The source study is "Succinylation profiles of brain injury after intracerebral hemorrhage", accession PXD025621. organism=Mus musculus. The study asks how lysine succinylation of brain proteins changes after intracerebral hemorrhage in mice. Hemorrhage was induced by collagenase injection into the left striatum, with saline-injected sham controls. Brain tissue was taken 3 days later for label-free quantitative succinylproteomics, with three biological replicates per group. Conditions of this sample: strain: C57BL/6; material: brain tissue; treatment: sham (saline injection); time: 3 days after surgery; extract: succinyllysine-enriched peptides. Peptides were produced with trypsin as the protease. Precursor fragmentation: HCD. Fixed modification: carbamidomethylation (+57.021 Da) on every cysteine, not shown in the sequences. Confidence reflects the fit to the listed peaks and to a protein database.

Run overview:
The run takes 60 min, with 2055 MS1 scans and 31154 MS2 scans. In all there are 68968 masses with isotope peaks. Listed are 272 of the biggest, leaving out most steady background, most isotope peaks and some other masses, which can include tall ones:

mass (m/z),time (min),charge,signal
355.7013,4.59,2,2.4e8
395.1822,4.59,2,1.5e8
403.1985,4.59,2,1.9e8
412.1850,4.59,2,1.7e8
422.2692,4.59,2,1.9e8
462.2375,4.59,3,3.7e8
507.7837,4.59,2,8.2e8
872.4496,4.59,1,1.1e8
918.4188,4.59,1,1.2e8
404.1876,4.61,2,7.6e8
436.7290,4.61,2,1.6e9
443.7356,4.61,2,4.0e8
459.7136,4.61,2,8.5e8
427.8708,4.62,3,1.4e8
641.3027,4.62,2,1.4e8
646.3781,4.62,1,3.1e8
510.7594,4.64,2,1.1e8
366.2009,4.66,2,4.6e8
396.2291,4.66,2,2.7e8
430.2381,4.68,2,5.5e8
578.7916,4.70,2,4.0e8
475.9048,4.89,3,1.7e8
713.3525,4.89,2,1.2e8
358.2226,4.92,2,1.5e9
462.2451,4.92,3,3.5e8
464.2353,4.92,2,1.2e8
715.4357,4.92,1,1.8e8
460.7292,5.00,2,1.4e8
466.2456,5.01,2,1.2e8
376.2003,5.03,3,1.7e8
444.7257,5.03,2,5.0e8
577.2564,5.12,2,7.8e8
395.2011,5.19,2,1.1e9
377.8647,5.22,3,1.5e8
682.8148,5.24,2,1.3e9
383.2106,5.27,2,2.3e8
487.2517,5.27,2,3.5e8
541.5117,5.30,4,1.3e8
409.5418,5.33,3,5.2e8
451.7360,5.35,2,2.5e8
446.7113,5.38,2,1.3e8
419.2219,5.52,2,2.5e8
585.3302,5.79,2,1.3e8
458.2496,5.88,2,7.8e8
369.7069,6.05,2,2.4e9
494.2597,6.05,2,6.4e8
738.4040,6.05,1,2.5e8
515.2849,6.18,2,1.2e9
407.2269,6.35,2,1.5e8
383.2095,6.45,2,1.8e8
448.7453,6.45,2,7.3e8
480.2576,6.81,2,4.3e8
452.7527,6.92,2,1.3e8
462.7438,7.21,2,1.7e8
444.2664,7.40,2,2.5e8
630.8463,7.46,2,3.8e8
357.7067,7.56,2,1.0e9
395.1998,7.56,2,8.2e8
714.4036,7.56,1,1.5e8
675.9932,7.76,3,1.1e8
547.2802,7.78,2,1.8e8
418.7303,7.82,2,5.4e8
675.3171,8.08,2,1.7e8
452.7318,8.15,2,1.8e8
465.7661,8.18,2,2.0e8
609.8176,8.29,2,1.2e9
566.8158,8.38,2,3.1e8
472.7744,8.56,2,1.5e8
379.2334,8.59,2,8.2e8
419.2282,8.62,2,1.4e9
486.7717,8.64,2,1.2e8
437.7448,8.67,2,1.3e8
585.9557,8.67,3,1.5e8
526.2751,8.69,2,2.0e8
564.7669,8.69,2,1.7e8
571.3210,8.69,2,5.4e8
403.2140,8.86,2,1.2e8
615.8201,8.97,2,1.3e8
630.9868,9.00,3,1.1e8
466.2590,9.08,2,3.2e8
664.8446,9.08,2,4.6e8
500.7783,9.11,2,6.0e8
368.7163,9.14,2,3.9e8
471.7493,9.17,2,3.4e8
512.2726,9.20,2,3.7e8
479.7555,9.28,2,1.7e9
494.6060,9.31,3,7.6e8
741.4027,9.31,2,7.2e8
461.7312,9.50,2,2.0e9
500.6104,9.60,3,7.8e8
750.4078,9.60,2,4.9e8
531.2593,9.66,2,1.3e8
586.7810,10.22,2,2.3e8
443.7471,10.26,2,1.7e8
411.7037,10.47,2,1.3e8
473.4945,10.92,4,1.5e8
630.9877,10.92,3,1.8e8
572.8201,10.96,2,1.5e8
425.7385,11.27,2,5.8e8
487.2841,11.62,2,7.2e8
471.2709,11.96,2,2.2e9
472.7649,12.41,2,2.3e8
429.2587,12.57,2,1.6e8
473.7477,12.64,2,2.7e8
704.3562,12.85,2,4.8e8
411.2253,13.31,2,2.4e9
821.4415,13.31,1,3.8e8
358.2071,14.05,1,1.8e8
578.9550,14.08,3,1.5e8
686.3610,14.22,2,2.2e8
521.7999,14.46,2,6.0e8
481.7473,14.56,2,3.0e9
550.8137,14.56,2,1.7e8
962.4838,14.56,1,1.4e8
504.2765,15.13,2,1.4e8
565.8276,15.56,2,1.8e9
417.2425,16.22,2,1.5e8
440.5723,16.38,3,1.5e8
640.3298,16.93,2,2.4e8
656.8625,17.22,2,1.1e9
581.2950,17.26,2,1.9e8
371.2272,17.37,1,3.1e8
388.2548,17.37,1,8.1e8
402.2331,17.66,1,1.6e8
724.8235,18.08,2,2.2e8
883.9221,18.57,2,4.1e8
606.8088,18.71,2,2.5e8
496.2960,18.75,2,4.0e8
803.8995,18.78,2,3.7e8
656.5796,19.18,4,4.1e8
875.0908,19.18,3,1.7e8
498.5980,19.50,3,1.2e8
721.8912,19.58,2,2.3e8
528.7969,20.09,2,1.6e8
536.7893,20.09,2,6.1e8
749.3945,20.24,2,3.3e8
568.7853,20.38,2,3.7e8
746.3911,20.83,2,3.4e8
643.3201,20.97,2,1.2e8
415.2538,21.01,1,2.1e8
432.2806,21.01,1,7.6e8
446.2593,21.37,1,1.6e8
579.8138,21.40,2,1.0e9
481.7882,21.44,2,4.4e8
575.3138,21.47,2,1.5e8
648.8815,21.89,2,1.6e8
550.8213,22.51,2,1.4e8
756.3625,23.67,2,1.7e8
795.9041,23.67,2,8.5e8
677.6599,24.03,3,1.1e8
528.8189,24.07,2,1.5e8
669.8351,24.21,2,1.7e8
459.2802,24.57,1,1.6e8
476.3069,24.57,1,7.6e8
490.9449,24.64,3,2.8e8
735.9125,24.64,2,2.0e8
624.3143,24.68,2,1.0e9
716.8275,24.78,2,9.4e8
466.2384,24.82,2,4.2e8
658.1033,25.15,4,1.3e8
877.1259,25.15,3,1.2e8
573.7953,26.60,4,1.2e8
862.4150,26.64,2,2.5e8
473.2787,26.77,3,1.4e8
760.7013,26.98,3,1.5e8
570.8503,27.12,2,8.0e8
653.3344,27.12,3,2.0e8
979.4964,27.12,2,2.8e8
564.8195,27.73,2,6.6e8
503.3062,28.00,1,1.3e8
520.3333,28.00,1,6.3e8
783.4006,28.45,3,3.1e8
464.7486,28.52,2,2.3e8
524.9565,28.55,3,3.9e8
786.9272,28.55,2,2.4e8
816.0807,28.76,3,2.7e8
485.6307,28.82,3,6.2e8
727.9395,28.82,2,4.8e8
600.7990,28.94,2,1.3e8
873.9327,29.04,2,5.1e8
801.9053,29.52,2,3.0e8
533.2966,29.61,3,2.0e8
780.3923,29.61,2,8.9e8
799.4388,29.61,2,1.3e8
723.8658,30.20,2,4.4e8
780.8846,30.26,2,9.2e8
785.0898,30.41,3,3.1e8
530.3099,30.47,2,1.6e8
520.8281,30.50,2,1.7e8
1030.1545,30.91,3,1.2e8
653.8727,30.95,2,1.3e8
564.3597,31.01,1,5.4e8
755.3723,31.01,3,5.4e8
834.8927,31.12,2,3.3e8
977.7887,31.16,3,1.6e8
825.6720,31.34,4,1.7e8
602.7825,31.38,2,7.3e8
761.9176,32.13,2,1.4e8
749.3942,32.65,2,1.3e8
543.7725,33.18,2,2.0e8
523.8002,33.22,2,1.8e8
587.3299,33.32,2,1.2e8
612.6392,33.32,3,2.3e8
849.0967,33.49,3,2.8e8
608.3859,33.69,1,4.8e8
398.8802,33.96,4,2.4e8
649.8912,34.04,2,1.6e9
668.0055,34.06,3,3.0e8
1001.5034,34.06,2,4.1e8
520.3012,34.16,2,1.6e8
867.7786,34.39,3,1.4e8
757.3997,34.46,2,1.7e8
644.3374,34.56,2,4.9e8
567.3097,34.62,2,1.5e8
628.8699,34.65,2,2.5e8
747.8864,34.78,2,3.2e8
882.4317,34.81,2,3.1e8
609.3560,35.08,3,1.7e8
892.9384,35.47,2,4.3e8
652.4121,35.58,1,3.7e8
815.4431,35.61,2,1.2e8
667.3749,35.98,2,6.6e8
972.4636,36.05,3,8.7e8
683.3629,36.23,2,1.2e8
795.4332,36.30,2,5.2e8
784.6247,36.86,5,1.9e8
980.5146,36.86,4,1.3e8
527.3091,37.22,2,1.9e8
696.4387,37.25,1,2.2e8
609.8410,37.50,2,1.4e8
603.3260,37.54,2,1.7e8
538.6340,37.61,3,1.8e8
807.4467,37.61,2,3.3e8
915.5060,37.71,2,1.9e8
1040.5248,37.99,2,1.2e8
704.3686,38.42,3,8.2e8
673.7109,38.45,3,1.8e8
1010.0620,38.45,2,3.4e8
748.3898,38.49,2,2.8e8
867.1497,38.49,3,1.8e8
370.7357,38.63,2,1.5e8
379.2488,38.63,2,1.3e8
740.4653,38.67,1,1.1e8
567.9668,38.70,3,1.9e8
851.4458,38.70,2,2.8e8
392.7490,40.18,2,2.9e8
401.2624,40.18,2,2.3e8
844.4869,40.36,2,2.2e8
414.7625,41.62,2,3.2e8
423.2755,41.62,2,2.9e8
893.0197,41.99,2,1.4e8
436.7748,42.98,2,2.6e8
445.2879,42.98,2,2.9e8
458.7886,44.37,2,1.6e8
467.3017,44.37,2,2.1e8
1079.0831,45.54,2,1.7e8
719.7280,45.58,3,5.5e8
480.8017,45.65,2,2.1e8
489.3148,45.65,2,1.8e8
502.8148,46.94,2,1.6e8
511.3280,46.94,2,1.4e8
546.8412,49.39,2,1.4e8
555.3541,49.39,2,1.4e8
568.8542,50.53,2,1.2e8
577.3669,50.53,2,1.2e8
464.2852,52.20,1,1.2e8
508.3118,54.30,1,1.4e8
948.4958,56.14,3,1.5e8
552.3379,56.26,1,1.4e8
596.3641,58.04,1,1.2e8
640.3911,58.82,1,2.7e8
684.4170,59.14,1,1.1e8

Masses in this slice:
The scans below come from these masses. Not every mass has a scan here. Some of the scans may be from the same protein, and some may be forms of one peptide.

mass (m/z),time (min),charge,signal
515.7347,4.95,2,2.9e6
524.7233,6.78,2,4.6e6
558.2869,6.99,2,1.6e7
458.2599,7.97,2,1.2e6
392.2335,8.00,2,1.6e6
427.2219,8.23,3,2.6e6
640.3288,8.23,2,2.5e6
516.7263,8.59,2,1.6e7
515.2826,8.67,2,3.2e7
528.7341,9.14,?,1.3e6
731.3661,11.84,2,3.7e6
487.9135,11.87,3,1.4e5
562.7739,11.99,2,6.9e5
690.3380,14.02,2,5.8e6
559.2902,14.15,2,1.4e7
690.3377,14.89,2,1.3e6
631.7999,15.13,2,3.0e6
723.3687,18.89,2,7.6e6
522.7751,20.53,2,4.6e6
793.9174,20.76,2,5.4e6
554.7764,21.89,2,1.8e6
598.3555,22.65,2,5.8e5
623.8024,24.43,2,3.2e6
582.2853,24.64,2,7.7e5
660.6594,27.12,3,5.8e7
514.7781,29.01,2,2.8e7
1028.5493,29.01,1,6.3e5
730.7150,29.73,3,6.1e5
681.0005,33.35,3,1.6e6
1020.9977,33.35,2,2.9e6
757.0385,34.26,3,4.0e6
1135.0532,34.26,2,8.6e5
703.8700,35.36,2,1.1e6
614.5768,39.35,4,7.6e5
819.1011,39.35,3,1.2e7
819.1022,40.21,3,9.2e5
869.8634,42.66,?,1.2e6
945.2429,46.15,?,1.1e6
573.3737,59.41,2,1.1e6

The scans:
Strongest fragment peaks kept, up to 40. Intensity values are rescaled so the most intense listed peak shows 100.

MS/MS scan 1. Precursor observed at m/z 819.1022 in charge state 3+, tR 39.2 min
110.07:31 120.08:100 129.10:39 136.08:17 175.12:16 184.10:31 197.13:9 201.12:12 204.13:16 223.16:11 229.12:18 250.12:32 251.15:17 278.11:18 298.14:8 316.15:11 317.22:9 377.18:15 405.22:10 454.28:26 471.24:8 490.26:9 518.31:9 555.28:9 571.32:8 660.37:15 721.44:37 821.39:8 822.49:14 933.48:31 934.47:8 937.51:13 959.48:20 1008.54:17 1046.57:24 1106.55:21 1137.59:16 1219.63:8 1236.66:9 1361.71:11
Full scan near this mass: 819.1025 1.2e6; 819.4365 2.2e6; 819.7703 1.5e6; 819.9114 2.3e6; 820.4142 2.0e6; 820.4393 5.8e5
Ions assigned:
mz,ion
120.08,imm F
129.10,y1-H2O
721.44,y7
110.07,imm H
454.28,y4
1106.55,b10
959.48,b9
229.12,VE internal
251.15,IH internal
1008.54,y10
204.13,y2
1137.59,y11
377.18,AFTG internal
937.51,y9
201.12,VE-CO internal
316.15,SK[Succinyl] internal
223.16,IH-CO internal
405.22,PGIH internal
518.31,PGIHI internal
317.22,y3
1236.66,y12
197.13,b2
555.28,PASK[Succinyl]A internal
1219.63,b11
471.24,b9-H2O++
298.14,SK[Succinyl]-H2O internal
Call: VPASK[Succinyl]AFTGFIVEADTPGIHIGK, probability 0.99
Source protein: Medium-chain specific acyl-CoA dehydrogenase, mitochondrial (Acadm, P45952)

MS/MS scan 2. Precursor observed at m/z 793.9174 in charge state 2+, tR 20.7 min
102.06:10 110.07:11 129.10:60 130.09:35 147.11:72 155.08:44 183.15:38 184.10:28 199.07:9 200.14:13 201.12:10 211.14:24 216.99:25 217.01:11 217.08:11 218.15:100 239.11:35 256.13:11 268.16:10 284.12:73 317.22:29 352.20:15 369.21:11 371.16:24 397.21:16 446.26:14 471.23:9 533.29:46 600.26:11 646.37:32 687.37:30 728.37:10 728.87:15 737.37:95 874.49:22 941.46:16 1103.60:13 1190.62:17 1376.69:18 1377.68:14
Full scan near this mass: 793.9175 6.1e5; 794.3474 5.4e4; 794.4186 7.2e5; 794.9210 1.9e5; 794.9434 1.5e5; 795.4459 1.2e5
Ions assigned:
mz,ion
218.15,y2
737.37,y13++
284.12,PGE internal
147.11,y1
129.10,y1-H2O
533.29,y5
155.08,PG internal
183.15,a2
130.09,y1-NH3
646.37,y6
317.22,y3
211.14,b2
371.16,PGES internal
874.49,y7
1376.69,y12
1190.62,y10
941.46,b8
397.21,b4
728.87,y13-NH3++
446.26,y4
1103.60,y9
200.14,y2-H2O
600.26,PGESTQ internal
369.21,a4
217.08,ES internal
102.06,imm E
268.16,b3
728.37,y13-H2O++
201.12,y2-NH3
199.07,ES-H2O internal
471.23,b8++
Call: IPGESTQK[Succinyl]LSEVAK, probability 0.99
Source protein: Omega-amidase NIT2 (Nit2, Q9JHW2)

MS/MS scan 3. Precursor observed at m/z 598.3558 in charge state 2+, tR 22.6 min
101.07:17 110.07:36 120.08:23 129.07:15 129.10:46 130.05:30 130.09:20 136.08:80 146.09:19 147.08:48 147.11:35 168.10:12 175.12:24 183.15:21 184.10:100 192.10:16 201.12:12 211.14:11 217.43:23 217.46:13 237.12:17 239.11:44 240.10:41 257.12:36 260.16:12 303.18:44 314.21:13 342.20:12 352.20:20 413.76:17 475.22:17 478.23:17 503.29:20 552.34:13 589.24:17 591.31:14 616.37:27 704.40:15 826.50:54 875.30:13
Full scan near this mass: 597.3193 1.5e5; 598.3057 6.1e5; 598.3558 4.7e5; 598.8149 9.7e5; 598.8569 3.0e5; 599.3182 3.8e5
Ions assigned:
mz,ion
826.50,y6
129.10,y1-H2O
239.11,b2-H2O
240.10,b2-NH3
257.12,b2
147.11,y1
616.37,y4
352.20,b3-H2O
130.09,y1-NH3
503.29,y3
101.07,a1
413.76,y6++
552.34,PILK[Succinyl] internal
Call: QQIPILK[Succinyl]QK, probability 0.99
Source protein: Omega-amidase NIT2 (Nit2, Q9JHW2)

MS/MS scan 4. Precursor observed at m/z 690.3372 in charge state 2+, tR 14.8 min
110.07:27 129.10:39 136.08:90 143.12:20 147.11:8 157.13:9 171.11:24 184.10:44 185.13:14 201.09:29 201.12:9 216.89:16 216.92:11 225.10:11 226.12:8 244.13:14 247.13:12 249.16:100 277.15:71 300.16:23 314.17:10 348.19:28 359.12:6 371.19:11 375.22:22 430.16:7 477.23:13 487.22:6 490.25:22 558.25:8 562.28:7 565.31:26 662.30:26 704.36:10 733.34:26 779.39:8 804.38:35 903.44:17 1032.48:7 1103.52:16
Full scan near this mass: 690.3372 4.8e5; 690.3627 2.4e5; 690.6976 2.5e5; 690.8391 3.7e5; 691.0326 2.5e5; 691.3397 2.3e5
Ions assigned:
mz,ion
249.16,a2
136.08,imm Y
277.15,b2
129.10,y1-H2O
804.38,y7
201.09,AE internal
348.19,b3
662.30,y5
733.34,y6
171.11,VA internal
300.16,AEV internal
490.25,y3
375.22,y2
143.12,VA-CO internal
903.44,y8
1103.52,y10
185.13,LA internal
477.23,b4
371.19,AEVA internal
314.17,LAE internal
157.13,LA-CO internal
147.11,y1
1032.48,y9
359.12,AGDD internal
Call: YLAEVAAGDDK[Succinyl]K, probability 0.98
Source protein: 14-3-3 protein zeta/delta (Ywhaz, P63101)

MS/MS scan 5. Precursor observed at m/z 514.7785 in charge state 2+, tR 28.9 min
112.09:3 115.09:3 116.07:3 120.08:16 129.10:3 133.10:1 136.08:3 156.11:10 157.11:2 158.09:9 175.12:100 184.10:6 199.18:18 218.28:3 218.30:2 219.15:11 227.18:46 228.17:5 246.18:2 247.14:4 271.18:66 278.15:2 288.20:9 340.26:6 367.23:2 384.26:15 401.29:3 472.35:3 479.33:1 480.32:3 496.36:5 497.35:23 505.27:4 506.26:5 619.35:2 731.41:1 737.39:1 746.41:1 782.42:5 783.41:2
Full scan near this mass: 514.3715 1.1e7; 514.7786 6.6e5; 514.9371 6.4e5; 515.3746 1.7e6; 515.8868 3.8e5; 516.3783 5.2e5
Ions assigned:
mz,ion
120.08,imm F
219.15,a2
782.42,y5
506.26,y3
247.14,b2
136.08,imm Y
129.10,y1-H2O
619.35,y4
278.15,y2
Call: VFYLK[Succinyl]MK, probability 0.90
Source protein: 14-3-3 protein zeta/delta (Ywhaz, P63101) (or a close relative)

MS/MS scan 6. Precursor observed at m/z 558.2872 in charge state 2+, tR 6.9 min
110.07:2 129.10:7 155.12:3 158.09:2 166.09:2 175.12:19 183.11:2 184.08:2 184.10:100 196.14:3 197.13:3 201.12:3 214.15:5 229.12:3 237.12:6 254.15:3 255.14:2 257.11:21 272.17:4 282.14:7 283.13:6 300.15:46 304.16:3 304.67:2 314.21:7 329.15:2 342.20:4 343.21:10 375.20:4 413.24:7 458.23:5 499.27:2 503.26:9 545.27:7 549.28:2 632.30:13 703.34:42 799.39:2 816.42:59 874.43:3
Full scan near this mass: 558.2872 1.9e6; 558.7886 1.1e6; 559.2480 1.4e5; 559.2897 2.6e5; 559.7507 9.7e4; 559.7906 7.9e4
Ions assigned:
mz,ion
816.42,y7
300.15,b2
703.34,y6
175.12,y1
632.30,y5
503.26,y4
413.24,b3
282.14,b2-H2O
314.21,K[Succinyl]L-CO internal
283.13,b2-NH3
375.20,y3
342.20,K[Succinyl]L internal
304.16,y2
799.39,y7-NH3
549.28,precursor-H2O++
158.09,y1-NH3
329.15,AEQ internal
Call: AK[Succinyl]LAEQAER, probability 0.99
Source protein: 14-3-3 protein zeta/delta (Ywhaz, P63101) (or a close relative)

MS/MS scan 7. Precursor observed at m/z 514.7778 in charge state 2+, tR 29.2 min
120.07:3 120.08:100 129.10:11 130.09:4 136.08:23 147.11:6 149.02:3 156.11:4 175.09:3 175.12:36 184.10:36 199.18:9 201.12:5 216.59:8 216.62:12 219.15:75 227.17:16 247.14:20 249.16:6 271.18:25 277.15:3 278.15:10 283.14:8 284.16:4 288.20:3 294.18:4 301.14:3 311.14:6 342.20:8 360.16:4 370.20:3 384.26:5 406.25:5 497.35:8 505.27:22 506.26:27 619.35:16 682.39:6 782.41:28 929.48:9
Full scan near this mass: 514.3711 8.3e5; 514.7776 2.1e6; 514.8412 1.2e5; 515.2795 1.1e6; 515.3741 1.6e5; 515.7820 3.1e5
Same precursor as scan 5 and at about the same time. The peaks in common include that scan's b2, y2, y3, y4 and y5.
Ions assigned:
mz,ion
120.08,imm F
219.15,a2
782.41,y5
506.26,y3
136.08,imm Y
505.27,YLK[Succinyl] internal
247.14,b2
619.35,y4
129.10,y1-H2O
278.15,y2
929.48,y6
342.20,LK[Succinyl] internal
283.14,FY-CO internal
249.16,YL-CO internal
311.14,FY internal
147.11,y1
130.09,y1-NH3
360.16,K[Succinyl]M internal
277.15,YL internal
Call: VFYLK[Succinyl]MK, probability 0.99
Source protein: 14-3-3 protein zeta/delta (Ywhaz, P63101) (or a close relative)

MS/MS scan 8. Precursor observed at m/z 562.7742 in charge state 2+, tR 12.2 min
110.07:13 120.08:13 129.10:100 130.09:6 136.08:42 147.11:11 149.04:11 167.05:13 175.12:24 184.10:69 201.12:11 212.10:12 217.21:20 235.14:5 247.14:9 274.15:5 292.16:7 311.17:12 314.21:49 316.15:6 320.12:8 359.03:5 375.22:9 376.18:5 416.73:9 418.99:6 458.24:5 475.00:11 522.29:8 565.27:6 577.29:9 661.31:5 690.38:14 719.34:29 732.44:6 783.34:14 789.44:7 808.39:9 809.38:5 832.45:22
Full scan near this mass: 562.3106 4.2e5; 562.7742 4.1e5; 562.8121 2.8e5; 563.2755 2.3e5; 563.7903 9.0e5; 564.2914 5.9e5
Ions assigned:
mz,ion
314.21,a2
719.34,y7-CH4SO
175.12,y1
783.34,y7
120.08,imm F
201.12,a1
565.27,y5
Call: K[Succinyl]IAM[Oxidation]GAFDR, probability 0.40; alternatively anything else, probability 0.60
Source protein: Medium-chain specific acyl-CoA dehydrogenase, mitochondrial (Acadm, P45952), if the peptide is right

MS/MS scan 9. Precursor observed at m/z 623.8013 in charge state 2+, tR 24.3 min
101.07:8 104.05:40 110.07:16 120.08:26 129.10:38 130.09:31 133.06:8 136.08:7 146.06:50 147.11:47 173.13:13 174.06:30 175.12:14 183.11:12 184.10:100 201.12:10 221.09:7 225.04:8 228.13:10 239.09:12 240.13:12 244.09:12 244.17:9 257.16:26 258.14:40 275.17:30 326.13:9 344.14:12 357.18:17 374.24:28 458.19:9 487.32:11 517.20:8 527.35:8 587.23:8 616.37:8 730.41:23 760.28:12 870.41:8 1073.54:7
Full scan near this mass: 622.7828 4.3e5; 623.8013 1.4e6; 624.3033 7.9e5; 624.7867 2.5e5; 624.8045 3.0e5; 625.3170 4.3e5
Ions assigned:
mz,ion
146.06,a1
147.11,y1
258.14,y2-NH3
104.05,imm M
129.10,y1-H2O
130.09,y1-NH3
174.06,b1
275.17,y2
374.24,y3
257.16,y2-H2O
730.41,y6
357.18,NEL internal
244.09,NE internal
344.14,DK[Succinyl] internal
760.28,b5
487.32,y4
228.13,VQ internal
458.19,DK[Succinyl]N internal
244.17,y4++
587.23,DK[Succinyl]NE internal
101.07,imm Q
616.37,y5
517.20,b3
1073.54,y8
Call: [Acetyl]-MDK[Succinyl]NELVQK, probability 0.99
Source protein: 14-3-3 protein zeta/delta (Ywhaz, P63101)

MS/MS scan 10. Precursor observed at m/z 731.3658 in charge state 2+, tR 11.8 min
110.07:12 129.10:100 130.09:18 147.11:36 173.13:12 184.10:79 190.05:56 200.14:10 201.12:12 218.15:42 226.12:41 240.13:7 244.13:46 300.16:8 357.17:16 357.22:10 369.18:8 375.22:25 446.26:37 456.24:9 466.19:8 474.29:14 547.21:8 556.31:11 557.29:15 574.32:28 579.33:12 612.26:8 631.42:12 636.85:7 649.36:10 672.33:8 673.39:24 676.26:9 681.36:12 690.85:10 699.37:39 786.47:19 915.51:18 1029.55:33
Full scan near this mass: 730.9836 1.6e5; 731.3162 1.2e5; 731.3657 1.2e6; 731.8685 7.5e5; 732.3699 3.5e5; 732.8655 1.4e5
Ions assigned:
mz,ion
129.10,y1-H2O
190.05,b1
244.13,DK internal
218.15,y2
699.37,precursor-CH4SO++
446.26,y3
147.11,y1
1029.55,y8
574.32,y4
673.39,y5
786.47,y6
130.09,y1-NH3
915.51,y7
557.29,y4-NH3
201.12,y2-NH3
579.33,y9++
556.31,y4-H2O
200.14,y2-H2O
676.26,b5
369.18,b3-CH4SO
300.16,K[Succinyl]A internal
612.26,b5-CH4SO
547.21,b4
636.85,y10++
Call: [Acetyl]-M[Oxidation]DKNELVQK[Succinyl]AK, probability 0.99
Source protein: 14-3-3 protein zeta/delta (Ywhaz, P63101)

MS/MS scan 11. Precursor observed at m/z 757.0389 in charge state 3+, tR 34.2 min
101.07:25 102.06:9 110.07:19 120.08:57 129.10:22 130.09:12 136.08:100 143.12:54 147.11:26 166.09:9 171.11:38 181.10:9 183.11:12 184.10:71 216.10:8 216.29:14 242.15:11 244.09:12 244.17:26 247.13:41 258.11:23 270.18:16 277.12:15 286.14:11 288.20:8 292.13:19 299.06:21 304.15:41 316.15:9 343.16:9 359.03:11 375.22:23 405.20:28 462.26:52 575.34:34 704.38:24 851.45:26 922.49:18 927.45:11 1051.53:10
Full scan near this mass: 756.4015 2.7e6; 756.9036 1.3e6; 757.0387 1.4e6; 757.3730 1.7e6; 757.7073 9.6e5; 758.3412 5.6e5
Ions assigned:
mz,ion
136.08,imm Y
120.08,imm F
143.12,a2
462.26,y3
171.11,b2
575.34,y4
851.45,y6
147.11,y1
101.07,imm Q
704.38,y5
375.22,y2
258.11,QE internal
129.10,y1-H2O
292.13,YQ internal
922.49,y7
270.18,b3
277.12,FE internal
244.09,DQ internal
130.09,y1-NH3
927.45,b9
1051.53,y8
102.06,imm E
316.15,SK[Succinyl] internal
343.16,VDQ internal
216.10,QS internal
Call: GIVDQSQQAYQEAFEISK[Succinyl]K, probability 0.99
Source protein: 14-3-3 protein zeta/delta (Ywhaz, P63101)

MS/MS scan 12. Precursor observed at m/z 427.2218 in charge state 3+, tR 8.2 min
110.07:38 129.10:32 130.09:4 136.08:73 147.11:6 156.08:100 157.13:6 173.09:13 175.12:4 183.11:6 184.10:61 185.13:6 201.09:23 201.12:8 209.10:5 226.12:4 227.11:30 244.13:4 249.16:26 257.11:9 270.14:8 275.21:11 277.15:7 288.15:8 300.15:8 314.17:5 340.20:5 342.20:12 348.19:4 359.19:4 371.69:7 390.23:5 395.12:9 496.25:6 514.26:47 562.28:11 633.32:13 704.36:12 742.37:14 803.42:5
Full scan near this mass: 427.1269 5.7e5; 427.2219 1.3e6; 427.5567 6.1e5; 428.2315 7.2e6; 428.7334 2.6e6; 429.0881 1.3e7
Relative to scan 4, this peptide measures about 100.02 Da lighter. The peaks in common include that scan's b2, b3 and y1. Shifted by that mass: that scan's y2 to 275.21, y3 to 390.23, y5 to 562.28, y6 to 633.32, y7 to 704.36.
Ions assigned:
mz,ion
136.08,imm Y
129.10,y1-H2O
249.16,a2
633.32,y6
704.36,y7
275.21,y2
562.28,y5
300.15,AEV internal
277.15,b2
147.11,y1
390.23,y3
803.42,y8
314.17,LAE internal
244.13,y4-H2O++
130.09,y1-NH3
348.19,b3
Call: YLAEVAAGDDKK, probability 0.99
Source protein: 14-3-3 protein zeta/delta (Ywhaz, P63101)

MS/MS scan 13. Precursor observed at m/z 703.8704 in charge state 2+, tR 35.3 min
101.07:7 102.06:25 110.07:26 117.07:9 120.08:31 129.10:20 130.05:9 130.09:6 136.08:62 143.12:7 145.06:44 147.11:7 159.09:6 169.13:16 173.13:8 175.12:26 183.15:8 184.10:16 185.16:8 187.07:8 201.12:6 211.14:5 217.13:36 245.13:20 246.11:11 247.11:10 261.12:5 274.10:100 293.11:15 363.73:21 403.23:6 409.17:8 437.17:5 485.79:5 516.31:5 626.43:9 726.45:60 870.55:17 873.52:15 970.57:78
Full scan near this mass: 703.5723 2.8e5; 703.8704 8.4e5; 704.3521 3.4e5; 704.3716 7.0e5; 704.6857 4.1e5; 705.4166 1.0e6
Ions assigned:
mz,ion
274.10,b3
970.57,y7
136.08,imm Y
726.45,y5
145.06,b2
217.13,PF-CO internal
120.08,imm F
175.12,y1
102.06,imm E
363.73,y5++
245.13,PF internal
873.52,y6
293.11,EY internal
246.11,a3
117.07,a2
409.17,a4
187.07,GE internal
183.15,PL-CO internal
403.23,y2
516.31,y3
437.17,b4
211.14,PL internal
485.79,y7++
261.12,YP internal
Call: SGEYPFPLIK[Succinyl]R, probability 0.99
Source protein: Medium-chain specific acyl-CoA dehydrogenase, mitochondrial (Acadm, P45952)

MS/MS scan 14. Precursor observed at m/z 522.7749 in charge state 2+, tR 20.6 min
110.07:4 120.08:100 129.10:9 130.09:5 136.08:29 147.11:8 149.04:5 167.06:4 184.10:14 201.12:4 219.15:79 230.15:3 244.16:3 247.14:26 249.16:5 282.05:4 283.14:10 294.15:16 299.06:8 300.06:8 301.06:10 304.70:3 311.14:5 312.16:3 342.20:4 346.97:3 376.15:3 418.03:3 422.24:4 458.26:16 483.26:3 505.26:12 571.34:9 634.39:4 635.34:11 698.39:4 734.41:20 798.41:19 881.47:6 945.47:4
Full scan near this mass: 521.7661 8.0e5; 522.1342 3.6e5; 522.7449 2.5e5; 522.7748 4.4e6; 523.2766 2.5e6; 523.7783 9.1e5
Relative to scan 5, the neutral mass is about 15.99 Da heavier. The peaks in common include scan 5's b2. Shifted by that mass: that scan's y2 to 294.15, y4 to 635.34, y5 to 798.41.
Ions assigned:
mz,ion
120.08,imm F
219.15,a2
136.08,imm Y
247.14,b2
734.41,y5-CH4SO
798.41,y5
294.15,y2
458.26,y3-CH4SO
505.26,YLK[Succinyl] internal
635.34,y4
283.14,FY-CO internal
571.34,y4-CH4SO
129.10,y1-H2O
147.11,y1
881.47,y6-CH4SO
311.14,FY internal
130.09,y1-NH3
342.20,LK[Succinyl] internal
945.47,y6
230.15,y2-CH4SO
376.15,K[Succinyl]M[Oxidation] internal
Call: VFYLK[Succinyl]M[Oxidation]K, probability 0.99
Source protein: 14-3-3 protein zeta/delta (Ywhaz, P63101) (or a close relative)

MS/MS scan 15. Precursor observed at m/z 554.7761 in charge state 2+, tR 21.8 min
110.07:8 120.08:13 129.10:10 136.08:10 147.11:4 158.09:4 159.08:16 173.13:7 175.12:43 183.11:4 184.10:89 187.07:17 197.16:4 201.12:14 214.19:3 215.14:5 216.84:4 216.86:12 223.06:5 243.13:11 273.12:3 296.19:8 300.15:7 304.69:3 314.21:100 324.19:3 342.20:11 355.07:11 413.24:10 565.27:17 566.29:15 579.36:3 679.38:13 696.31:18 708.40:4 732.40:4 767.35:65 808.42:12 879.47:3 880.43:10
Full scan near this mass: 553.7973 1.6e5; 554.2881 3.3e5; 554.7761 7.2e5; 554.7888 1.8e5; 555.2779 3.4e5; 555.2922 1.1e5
Ions assigned:
mz,ion
314.21,a2
767.35,y7
175.12,y1
696.31,y6
565.27,y5
201.12,a1
120.08,imm F
342.20,b2
413.24,b3
880.43,y8
158.09,y1-NH3
324.19,b2-H2O
273.12,y2-NH3
Call: K[Succinyl]IAMGAFDR, probability 0.90
Source protein: Medium-chain specific acyl-CoA dehydrogenase, mitochondrial (Acadm, P45952)

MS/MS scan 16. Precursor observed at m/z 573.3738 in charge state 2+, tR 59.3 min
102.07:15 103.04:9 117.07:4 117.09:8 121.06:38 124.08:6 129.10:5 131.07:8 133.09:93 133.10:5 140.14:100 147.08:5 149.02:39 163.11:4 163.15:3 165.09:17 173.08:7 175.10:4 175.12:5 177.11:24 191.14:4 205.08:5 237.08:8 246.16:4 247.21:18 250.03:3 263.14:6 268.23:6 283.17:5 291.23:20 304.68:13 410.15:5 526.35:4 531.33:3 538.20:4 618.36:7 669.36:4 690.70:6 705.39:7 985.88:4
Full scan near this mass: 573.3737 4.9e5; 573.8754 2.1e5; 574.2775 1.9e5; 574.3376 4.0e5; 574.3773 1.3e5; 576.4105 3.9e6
Ions assigned: none made
Call: no peptide assigned

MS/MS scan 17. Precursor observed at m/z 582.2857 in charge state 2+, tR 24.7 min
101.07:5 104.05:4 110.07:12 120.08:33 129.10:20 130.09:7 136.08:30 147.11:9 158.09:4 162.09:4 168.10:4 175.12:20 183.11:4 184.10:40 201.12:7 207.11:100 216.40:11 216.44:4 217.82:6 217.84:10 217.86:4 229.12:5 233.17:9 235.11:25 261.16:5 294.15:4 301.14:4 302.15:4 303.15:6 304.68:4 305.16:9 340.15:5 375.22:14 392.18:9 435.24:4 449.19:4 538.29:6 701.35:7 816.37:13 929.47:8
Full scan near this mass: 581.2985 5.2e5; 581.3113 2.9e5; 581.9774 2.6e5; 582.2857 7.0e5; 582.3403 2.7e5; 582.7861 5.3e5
Ions assigned:
mz,ion
207.11,a2
120.08,imm F
136.08,imm Y
235.11,b2
129.10,y1-H2O
375.22,y2
816.37,y5
147.11,y1
392.18,YK[Succinyl] internal
233.17,FI-CO internal
929.47,y6
130.09,y1-NH3
701.35,y4
201.12,ID-CO internal
538.29,y3
261.16,FI internal
229.12,ID internal
Call: SFIDYYK[Succinyl]K, probability 0.90
Source protein: Heat shock 70 kDa protein 12A (Hspa12a, Q8K0U4)

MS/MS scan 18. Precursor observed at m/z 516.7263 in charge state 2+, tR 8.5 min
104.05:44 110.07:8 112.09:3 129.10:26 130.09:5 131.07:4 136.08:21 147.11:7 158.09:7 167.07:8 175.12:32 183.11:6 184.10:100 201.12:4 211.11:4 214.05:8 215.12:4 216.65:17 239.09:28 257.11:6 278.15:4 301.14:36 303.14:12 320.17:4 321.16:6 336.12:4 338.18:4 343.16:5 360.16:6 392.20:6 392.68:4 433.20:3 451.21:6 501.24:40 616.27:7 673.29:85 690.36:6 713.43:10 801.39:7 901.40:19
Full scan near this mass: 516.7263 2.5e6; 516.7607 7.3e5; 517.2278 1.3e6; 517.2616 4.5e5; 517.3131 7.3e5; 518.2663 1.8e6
Ions assigned:
mz,ion
673.29,y5
104.05,imm M
501.24,y3
175.12,y1
136.08,imm Y
901.40,y6
158.09,y1-NH3
616.27,y4
321.16,y2-NH3
360.16,b2
451.21,y6++
336.12,GDY internal
320.17,y2-H2O
338.18,y2
112.09,imm R-NH3
Call: MK[Succinyl]GDYYR, probability 0.99
Source protein: 14-3-3 protein zeta/delta (Ywhaz, P63101) (or a close relative)

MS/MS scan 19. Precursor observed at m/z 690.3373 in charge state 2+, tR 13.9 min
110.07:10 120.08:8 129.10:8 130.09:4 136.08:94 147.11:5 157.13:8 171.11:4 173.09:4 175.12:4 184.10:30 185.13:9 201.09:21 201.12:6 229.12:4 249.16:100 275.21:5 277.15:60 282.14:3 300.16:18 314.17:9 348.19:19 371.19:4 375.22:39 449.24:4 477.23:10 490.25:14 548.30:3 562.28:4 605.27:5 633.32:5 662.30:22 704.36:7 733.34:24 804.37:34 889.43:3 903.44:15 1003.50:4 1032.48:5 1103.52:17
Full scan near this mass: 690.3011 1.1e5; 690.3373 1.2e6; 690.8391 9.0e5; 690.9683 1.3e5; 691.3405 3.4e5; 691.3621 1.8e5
Same precursor as scan 4. Recurring here: scan 4's y2, y3, y5, y6, y7, y8, y9 and y10.
Ions assigned:
mz,ion
249.16,a2
136.08,imm Y
277.15,b2
375.22,y2
804.37,y7
733.34,y6
662.30,y5
201.09,AE internal
348.19,b3
300.16,AEV internal
1103.52,y10
903.44,y8
490.25,y3
477.23,b4
185.13,LA internal
314.17,LAE internal
129.10,y1-H2O
157.13,LA-CO internal
147.11,y1
1032.48,y9
605.27,y4
449.24,a4
371.19,AEVA internal
130.09,y1-NH3
171.11,VA internal
229.12,EV internal
173.09,AE-CO internal
282.14,AEV-H2O internal
Call: YLAEVAAGDDK[Succinyl]K, probability 0.99
Source protein: 14-3-3 protein zeta/delta (Ywhaz, P63101)

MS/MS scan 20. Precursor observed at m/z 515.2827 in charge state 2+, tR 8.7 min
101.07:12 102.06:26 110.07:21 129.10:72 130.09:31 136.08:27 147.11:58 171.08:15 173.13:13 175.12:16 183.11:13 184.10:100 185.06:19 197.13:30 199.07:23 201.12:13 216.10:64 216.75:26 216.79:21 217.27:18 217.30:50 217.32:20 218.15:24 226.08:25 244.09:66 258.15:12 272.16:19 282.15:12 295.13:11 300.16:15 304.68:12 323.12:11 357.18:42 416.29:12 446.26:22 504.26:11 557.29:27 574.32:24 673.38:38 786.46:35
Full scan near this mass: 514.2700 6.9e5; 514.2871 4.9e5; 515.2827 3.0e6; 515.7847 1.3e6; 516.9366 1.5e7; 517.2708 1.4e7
Compared with scan 10, this peptide measures about 432.17 Da lighter. The peaks in common include scan 10's y1, y2, y3, y4, y5 and y6. Moved by the same mass: scan 10's b5 to 244.09 (b2 here).
Ions assigned:
mz,ion
129.10,y1-H2O
244.09,b2
216.10,a2
147.11,y1
357.18,b3
673.38,y5
786.46,y6
130.09,y1-NH3
557.29,y4-NH3
102.06,imm E
226.08,b2-H2O
218.15,y2
574.32,y4
446.26,y3
272.16,K[Succinyl]A-CO internal
300.16,K[Succinyl]A internal
201.12,y2-NH3
101.07,imm Q
Call: NELVQK[Succinyl]AK, probability 0.99
Source protein: 14-3-3 protein zeta/delta (Ywhaz, P63101)

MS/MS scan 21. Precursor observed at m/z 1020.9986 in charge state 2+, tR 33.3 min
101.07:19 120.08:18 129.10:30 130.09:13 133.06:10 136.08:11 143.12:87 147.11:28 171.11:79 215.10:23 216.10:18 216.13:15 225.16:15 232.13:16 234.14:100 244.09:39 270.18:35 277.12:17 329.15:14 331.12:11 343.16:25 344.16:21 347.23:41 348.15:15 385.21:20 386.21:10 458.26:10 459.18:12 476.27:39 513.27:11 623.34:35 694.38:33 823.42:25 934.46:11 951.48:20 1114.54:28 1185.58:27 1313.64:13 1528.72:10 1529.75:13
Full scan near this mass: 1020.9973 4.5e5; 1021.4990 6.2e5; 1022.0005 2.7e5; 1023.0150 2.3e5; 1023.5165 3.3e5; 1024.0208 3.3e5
Against scan 11, this peptide measures about 228.11 Da lighter. The peaks in common include that scan's b2, b3 and y1. Moved by the same mass: that scan's y3 to 234.14 (y2 here), y4 to 347.23 (y3 here), y5 to 476.27 (y4 here), y6 to 623.34 (y5 here), y7 to 694.38 (y6 here).
Ions assigned:
mz,ion
234.14,y2
143.12,a2
171.11,b2
347.23,y3
244.09,DQ internal
476.27,y4
623.34,y5
270.18,b3
694.38,y6
129.10,y1-H2O
147.11,y1
1114.54,y9
1185.58,y10
343.16,VDQ internal
823.42,y7
215.10,VD internal
344.16,QSQ internal
385.21,b4
951.48,y8
101.07,imm Q
216.10,QS internal
120.08,imm F
277.12,FE internal
348.15,EAF internal
216.13,y2-H2O
329.15,QEA internal
130.09,y1-NH3
1313.64,y11
459.18,DQSQ internal
331.12,DQS internal
934.46,y8-NH3
136.08,imm Y
513.27,b5
458.26,y4-H2O
1528.72,y13
Call: GIVDQSQQAYQEAFEISK, probability 0.99
Source protein: 14-3-3 protein zeta/delta (Ywhaz, P63101)

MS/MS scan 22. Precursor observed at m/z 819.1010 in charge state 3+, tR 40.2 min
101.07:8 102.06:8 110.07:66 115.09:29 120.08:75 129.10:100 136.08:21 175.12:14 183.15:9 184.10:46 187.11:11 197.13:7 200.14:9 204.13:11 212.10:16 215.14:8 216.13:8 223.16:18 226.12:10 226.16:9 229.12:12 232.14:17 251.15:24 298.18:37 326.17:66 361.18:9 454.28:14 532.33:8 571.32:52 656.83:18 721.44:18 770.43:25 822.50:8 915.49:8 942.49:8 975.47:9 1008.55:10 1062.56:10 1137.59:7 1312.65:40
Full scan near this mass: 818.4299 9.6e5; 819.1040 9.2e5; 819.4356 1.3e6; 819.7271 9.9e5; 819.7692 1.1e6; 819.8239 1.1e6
The same precursor as scan 1. Recurring here: scan 1's b2, y2, y4, y7, y10 and y11.
Ions assigned:
mz,ion
129.10,y1-H2O
120.08,imm F
110.07,imm H
721.44,y7
454.28,y4
187.11,y2-NH3
204.13,y2
1008.55,y10
102.06,imm E
197.13,b2
1137.59,y11
Call: VPASK[Succinyl]AFTGFIVEADTPGIHIGK, probability 0.90
Source protein: Medium-chain specific acyl-CoA dehydrogenase, mitochondrial (Acadm, P45952)

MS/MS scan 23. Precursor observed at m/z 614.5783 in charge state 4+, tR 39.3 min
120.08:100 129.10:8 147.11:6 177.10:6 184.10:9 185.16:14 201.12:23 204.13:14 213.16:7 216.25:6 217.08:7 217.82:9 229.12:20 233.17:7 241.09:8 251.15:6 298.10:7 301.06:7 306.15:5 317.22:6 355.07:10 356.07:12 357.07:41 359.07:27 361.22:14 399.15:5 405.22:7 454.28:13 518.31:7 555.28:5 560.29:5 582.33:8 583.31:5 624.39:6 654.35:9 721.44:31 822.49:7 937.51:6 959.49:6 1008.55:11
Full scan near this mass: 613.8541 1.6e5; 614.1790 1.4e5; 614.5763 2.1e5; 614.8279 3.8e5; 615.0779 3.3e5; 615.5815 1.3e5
The same neutral mass as scan 1, in a different charge state and at about the same time. Shared peaks include that scan's b9, y2, y3, y4, y7, y9 and y10.
Ions assigned:
mz,ion
120.08,imm F
721.44,y7
201.12,VE-CO internal
229.12,VE internal
204.13,y2
185.16,IV-CO internal
361.22,y7++
454.28,y4
1008.55,y10
654.35,b6
129.10,y1-H2O
822.49,y8
213.16,IV internal
405.22,PGIH internal
217.08,DT internal
518.31,PGIHI internal
937.51,y9
959.49,b9
317.22,y3
624.39,y6
147.11,y1
251.15,IH internal
583.31,b5
555.28,PASK[Succinyl]A internal
560.29,y11-H2O++
306.15,FTG internal
Call: VPASK[Succinyl]AFTGFIVEADTPGIHIGK, probability 0.99
Source protein: Medium-chain specific acyl-CoA dehydrogenase, mitochondrial (Acadm, P45952)

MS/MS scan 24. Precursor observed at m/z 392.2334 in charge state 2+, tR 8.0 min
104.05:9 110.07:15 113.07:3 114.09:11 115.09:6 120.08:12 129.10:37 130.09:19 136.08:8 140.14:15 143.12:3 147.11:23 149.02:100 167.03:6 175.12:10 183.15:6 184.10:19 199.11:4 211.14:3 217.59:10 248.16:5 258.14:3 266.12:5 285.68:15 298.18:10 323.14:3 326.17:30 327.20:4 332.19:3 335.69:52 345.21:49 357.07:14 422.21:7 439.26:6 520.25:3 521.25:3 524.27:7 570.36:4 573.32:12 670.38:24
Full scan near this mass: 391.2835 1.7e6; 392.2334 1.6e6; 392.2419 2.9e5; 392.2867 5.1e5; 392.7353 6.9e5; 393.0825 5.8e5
Ions assigned:
mz,ion
345.21,y3
129.10,y1-H2O
326.17,b3
147.11,y1
130.09,y1-NH3
573.32,y5
298.18,a3
183.15,a2
439.26,b4
248.16,y2
327.20,y3-H2O
211.14,b2
Call: PIDLPTK, probability 0.85; alternatively anything else, probability 0.15

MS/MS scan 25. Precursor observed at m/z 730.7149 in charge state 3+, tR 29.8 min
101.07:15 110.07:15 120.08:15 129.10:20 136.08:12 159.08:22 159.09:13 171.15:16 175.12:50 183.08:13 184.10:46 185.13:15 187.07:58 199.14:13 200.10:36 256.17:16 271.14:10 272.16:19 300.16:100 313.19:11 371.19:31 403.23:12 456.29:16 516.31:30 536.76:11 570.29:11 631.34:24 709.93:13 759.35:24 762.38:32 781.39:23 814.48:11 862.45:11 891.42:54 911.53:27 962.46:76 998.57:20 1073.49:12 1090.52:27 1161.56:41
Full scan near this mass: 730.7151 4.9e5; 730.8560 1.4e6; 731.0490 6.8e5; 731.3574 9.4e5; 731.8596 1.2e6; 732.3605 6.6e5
Ions assigned:
mz,ion
175.12,y1
911.53,y9
781.39,b6
998.57,y10
456.29,y4
101.07,imm Q
110.07,imm H
159.09,imm W
814.48,y8
Call: IHK[Succinyl]TSNPWQSPSGTLPALR, probability 0.90
Source protein: Metaxin-1 (Mtx1, P47802)

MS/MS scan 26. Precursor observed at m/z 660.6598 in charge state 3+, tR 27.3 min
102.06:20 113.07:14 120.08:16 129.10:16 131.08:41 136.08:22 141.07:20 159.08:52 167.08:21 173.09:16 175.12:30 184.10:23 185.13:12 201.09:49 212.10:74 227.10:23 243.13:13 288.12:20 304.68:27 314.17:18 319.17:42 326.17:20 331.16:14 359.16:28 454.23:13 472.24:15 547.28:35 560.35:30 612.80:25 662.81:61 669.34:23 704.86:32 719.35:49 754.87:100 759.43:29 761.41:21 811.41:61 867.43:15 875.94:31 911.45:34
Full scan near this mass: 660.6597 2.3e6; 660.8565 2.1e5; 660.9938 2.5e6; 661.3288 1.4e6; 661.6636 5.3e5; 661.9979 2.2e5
Ions assigned: none made
Call: none found

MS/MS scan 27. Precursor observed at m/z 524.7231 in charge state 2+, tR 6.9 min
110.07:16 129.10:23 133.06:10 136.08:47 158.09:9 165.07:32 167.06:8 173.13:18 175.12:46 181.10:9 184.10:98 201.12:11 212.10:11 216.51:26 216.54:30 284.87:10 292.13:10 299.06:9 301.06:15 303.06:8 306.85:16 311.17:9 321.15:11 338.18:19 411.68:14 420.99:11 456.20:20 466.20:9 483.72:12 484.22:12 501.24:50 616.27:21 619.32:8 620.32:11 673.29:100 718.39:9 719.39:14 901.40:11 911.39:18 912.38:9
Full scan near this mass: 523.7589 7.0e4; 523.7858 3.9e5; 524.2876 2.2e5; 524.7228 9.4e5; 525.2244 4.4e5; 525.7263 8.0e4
Against scan 18, the neutral mass is about 15.99 Da heavier. Recurring here: that scan's y1, y2, y3, y4, y5 and y6.
Ions assigned:
mz,ion
673.29,y5
501.24,y3
136.08,imm Y
175.12,y1
616.27,y4
338.18,y2
484.22,y3-NH3
901.40,y6
321.15,y2-NH3
158.09,y1-NH3
Call: M[Oxidation]K[Succinyl]GDYYR, probability 0.99
Source protein: 14-3-3 protein zeta/delta (Ywhaz, P63101) (or a close relative)

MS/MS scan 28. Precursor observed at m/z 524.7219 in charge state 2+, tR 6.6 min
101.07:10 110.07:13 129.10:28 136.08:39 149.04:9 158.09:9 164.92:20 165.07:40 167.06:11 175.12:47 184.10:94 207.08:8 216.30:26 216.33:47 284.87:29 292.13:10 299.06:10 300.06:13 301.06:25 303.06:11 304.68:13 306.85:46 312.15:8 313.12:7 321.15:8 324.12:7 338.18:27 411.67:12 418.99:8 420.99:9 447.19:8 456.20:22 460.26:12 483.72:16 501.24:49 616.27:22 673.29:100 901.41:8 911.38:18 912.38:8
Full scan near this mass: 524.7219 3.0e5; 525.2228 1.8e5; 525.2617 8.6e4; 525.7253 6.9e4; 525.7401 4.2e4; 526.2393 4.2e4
Same precursor as scan 27 and at about the same time. Recurring here: scan 27's y1, y2, y3, y4, y5 and y6.
Ions assigned:
mz,ion
673.29,y5
501.24,y3
175.12,y1
136.08,imm Y
338.18,y2
616.27,y4
158.09,y1-NH3
321.15,y2-NH3
312.15,b2-CH4SO
901.41,y6
Call: M[Oxidation]K[Succinyl]GDYYR, probability 0.99
Source protein: 14-3-3 protein zeta/delta (Ywhaz, P63101) (or a close relative)

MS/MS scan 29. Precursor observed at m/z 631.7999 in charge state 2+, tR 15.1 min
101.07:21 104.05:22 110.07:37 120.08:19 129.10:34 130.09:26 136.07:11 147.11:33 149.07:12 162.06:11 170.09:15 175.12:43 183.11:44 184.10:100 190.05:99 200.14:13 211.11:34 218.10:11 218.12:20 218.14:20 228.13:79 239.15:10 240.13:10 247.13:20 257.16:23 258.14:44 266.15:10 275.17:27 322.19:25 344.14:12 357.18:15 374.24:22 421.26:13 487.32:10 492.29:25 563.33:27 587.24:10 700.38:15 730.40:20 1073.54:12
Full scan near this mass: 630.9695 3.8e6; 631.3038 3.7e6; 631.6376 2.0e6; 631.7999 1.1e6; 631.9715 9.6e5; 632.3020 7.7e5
Relative to scan 9, this peptide measures about 16.00 Da heavier. Recurring here: that scan's y1, y2, y3, y4, y6 and y8. Moved by the same mass: scan 9's b1 to 190.05.
Ions assigned:
mz,ion
190.05,b1
258.14,y2-NH3
129.10,y1-H2O
147.11,y1
275.17,y2
130.09,y1-NH3
257.16,y2-H2O
374.24,y3
104.05,imm M
101.07,imm Q
730.40,y6
357.18,NEL internal
1073.54,y8
162.06,a1
487.32,y4
Call: [Acetyl]-M[Oxidation]DK[Succinyl]NELVQK, probability 0.99
Source protein: 14-3-3 protein zeta/delta (Ywhaz, P63101)

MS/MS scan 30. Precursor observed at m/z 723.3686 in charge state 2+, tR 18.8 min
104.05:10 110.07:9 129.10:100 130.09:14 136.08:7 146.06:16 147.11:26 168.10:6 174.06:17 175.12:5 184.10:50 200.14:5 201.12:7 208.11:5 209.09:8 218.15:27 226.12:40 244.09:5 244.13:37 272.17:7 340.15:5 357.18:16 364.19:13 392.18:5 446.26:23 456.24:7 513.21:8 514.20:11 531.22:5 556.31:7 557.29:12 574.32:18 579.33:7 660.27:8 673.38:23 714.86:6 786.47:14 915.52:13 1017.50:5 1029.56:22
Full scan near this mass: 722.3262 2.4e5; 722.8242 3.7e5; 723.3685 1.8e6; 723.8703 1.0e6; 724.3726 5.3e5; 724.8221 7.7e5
Relative to scan 10, this peptide measures about 15.99 Da lighter. Shared peaks include that scan's y2, y3, y4, y5, y6, y7, y8 and y9++. Moved by the same mass: scan 10's b1 to 174.06, b4 to 531.22, b5 to 660.27.
Ions assigned:
mz,ion
129.10,y1-H2O
244.13,DK internal
218.15,y2
147.11,y1
673.38,y5
446.26,y3
1029.56,y8
574.32,y4
174.06,b1
146.06,a1
357.18,QK[Succinyl] internal
786.47,y6
130.09,y1-NH3
915.52,y7
557.29,y4-NH3
514.20,b4-NH3
104.05,imm M
660.27,b5
513.21,b4-H2O
556.31,y4-H2O
201.12,y2-NH3
579.33,y9++
456.24,VQK[Succinyl] internal
714.86,precursor-NH3++
531.22,b4
244.09,NE internal
200.14,y2-H2O
Call: [Acetyl]-MDKNELVQK[Succinyl]AK, probability 0.99
Source protein: 14-3-3 protein zeta/delta (Ywhaz, P63101)

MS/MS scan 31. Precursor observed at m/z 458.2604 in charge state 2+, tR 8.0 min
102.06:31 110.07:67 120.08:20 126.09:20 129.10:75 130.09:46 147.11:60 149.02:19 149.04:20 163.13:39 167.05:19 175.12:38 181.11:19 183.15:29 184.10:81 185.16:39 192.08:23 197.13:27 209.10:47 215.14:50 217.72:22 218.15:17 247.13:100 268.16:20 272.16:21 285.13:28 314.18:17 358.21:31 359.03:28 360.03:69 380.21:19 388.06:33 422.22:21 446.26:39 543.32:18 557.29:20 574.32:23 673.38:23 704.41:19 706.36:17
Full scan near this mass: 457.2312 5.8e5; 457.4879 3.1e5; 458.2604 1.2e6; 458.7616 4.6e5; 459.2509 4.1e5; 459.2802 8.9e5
Relative to scan 20, this peptide measures about 114.04 Da lighter. The peaks in common include that scan's y1, y2, y3, y4 and y5.
Ions assigned:
mz,ion
129.10,y1-H2O
147.11,y1
215.14,a2
130.09,y1-NH3
446.26,y3
102.06,a1
574.32,y4
673.38,y5
557.29,y4-NH3
218.15,y2
Call: ELVQK[Succinyl]AK, probability 0.90
Source protein: 14-3-3 protein zeta/delta (Ywhaz, P63101) (or a close relative)

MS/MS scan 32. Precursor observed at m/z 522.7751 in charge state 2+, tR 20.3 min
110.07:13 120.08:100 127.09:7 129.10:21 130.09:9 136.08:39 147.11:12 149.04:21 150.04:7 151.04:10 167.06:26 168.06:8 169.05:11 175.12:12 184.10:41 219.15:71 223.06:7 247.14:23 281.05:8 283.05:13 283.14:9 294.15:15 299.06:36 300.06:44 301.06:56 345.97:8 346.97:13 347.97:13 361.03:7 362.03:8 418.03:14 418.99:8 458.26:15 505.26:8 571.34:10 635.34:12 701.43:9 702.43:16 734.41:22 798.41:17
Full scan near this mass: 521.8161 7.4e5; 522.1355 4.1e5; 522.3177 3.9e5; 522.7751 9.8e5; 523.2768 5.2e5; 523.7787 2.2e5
Same precursor as scan 14 and at about the same time. The peaks in common include that scan's b2, y1, y2, y4 and y5.
Ions assigned:
mz,ion
120.08,imm F
219.15,a2
136.08,imm Y
247.14,b2
734.41,y5-CH4SO
129.10,y1-H2O
798.41,y5
294.15,y2
458.26,y3-CH4SO
147.11,y1
635.34,y4
571.34,y4-CH4SO
130.09,y1-NH3
Call: VFYLK[Succinyl]M[Oxidation]K, probability 0.99
Source protein: 14-3-3 protein zeta/delta (Ywhaz, P63101) (or a close relative)

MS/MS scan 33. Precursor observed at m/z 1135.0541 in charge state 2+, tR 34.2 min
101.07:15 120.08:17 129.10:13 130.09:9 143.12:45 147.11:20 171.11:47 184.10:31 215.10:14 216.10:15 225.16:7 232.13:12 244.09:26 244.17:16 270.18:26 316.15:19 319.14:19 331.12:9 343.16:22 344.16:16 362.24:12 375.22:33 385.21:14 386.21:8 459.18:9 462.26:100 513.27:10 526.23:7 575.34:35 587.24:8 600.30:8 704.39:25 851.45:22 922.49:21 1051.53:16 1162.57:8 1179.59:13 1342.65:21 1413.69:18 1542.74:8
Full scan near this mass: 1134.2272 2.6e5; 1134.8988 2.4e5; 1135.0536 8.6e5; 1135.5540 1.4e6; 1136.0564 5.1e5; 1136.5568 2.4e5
Same neutral mass as scan 11, at another charge and at about the same time. Shared peaks include scan 11's y1, y2, y3, y4, y5, y6, y7 and y8.
Ions assigned:
mz,ion
462.26,y3
171.11,b2
143.12,a2
575.34,y4
375.22,y2
244.09,DQ internal
270.18,b3
704.39,y5
851.45,y6
343.16,VDQ internal
1342.65,y10
922.49,y7
147.11,y1
316.15,SK[Succinyl] internal
1413.69,y11
120.08,imm F
1051.53,y8
344.16,QSQ internal
101.07,imm Q
216.10,QS internal
385.21,b4
215.10,VD internal
129.10,y1-H2O
1179.59,y9
513.27,b5
459.18,DQSQ internal
331.12,DQS internal
130.09,y1-NH3
600.30,b6
1162.57,y9-NH3
Call: GIVDQSQQAYQEAFEISK[Succinyl]K, probability 0.99
Source protein: 14-3-3 protein zeta/delta (Ywhaz, P63101)

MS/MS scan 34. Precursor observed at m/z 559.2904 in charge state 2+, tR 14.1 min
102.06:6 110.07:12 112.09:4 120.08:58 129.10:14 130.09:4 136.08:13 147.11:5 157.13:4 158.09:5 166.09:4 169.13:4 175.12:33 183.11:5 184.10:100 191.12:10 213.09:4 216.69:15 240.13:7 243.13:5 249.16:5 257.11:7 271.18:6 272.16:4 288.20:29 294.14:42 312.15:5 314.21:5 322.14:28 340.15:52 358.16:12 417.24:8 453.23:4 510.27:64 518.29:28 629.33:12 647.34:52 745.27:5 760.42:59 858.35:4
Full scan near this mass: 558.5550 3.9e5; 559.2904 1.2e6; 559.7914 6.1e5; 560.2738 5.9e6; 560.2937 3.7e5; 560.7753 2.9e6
Ions assigned:
mz,ion
760.42,y6
647.34,y5
340.15,b2-H2O
175.12,y1
288.20,y2
518.29,y4
629.33,y5-H2O
358.16,b2
417.24,y3
102.06,a1
271.18,y2-NH3
158.09,y1-NH3
243.13,IE internal
453.23,b3-H2O
112.09,imm R-NH3
Call: EK[Succinyl]IETELR, probability 0.99
Source protein: 14-3-3 protein zeta/delta (Ywhaz, P63101)

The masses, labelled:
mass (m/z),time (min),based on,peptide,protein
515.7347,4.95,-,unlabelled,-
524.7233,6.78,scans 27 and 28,M[Oxidation]K[Succinyl]GDYYR,Ywhaz (or a close relative)
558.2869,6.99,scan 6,AK[Succinyl]LAEQAER,Ywhaz (or a close relative)
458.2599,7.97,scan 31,ELVQK[Succinyl]AK,Ywhaz (or a close relative)
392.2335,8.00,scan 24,PIDLPTK,-
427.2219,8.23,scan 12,YLAEVAAGDDKK,Ywhaz
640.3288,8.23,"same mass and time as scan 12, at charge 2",YLAEVAAGDDKK,Ywhaz
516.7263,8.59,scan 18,MK[Succinyl]GDYYR,Ywhaz (or a close relative)
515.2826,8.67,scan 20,NELVQK[Succinyl]AK,Ywhaz
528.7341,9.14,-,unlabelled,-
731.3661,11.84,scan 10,[Acetyl]-M[Oxidation]DKNELVQK[Succinyl]AK,Ywhaz
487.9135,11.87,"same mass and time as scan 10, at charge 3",[Acetyl]-M[Oxidation]DKNELVQK[Succinyl]AK,Ywhaz
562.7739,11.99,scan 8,K[Succinyl]IAM[Oxidation]GAFDR (only a guess),"Acadm, if the peptide is right"
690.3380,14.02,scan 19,YLAEVAAGDDK[Succinyl]K,Ywhaz
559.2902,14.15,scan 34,EK[Succinyl]IETELR,Ywhaz
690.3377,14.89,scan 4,YLAEVAAGDDK[Succinyl]K,Ywhaz
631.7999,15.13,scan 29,[Acetyl]-M[Oxidation]DK[Succinyl]NELVQK,Ywhaz
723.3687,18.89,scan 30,[Acetyl]-MDKNELVQK[Succinyl]AK,Ywhaz
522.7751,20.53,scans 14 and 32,VFYLK[Succinyl]M[Oxidation]K,Ywhaz (or a close relative)
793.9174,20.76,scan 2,IPGESTQK[Succinyl]LSEVAK,Nit2
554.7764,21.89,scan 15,K[Succinyl]IAMGAFDR,Acadm
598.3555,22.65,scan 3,QQIPILK[Succinyl]QK,Nit2
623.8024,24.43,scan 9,[Acetyl]-MDK[Succinyl]NELVQK,Ywhaz
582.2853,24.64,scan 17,SFIDYYK[Succinyl]K,Hspa12a
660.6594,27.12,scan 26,unlabelled,-
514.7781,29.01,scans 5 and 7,VFYLK[Succinyl]MK,Ywhaz (or a close relative)
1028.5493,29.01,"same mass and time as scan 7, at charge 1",VFYLK[Succinyl]MK,Ywhaz (or a close relative)
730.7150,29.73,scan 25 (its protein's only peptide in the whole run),IHK[Succinyl]TSNPWQSPSGTLPALR,Mtx1 (rests on one peptide)
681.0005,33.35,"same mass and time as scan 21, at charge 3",GIVDQSQQAYQEAFEISK,Ywhaz
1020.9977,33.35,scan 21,GIVDQSQQAYQEAFEISK,Ywhaz
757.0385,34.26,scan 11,GIVDQSQQAYQEAFEISK[Succinyl]K,Ywhaz
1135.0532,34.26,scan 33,GIVDQSQQAYQEAFEISK[Succinyl]K,Ywhaz
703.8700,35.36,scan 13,SGEYPFPLIK[Succinyl]R,Acadm
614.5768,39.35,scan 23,VPASK[Succinyl]AFTGFIVEADTPGIHIGK,Acadm
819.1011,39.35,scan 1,VPASK[Succinyl]AFTGFIVEADTPGIHIGK,Acadm
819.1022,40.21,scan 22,VPASK[Succinyl]AFTGFIVEADTPGIHIGK,Acadm
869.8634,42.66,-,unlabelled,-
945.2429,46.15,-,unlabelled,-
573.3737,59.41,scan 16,unlabelled,-

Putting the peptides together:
- Scans 1, 13, 15, 22 and 23: 3 peptides of Medium-chain specific acyl-CoA dehydrogenase, mitochondrial (Acadm, P45952). These scans cover residues 70-80, 213-235 and 271-279 of its 421 residues. Scan 8 may belong here too.
- Scans 2 and 3: 2 peptides of Omega-amidase NIT2 (Nit2, Q9JHW2). These scans cover residues 61-74 and 256-264 of its 276 residues.
- Scans 4, 5, 6, 7, 9, 10, 11, 12, 14, 18, 19, 20, 21, 27, 28, 29, 30, 31, 32, 33 and 34: 11 peptides of 14-3-3 protein zeta/delta (Ywhaz, P63101). These scans cover residues 1-18, 84-91 and 116-158 of its 245 residues. 4 of the peptides could also come from a close relative.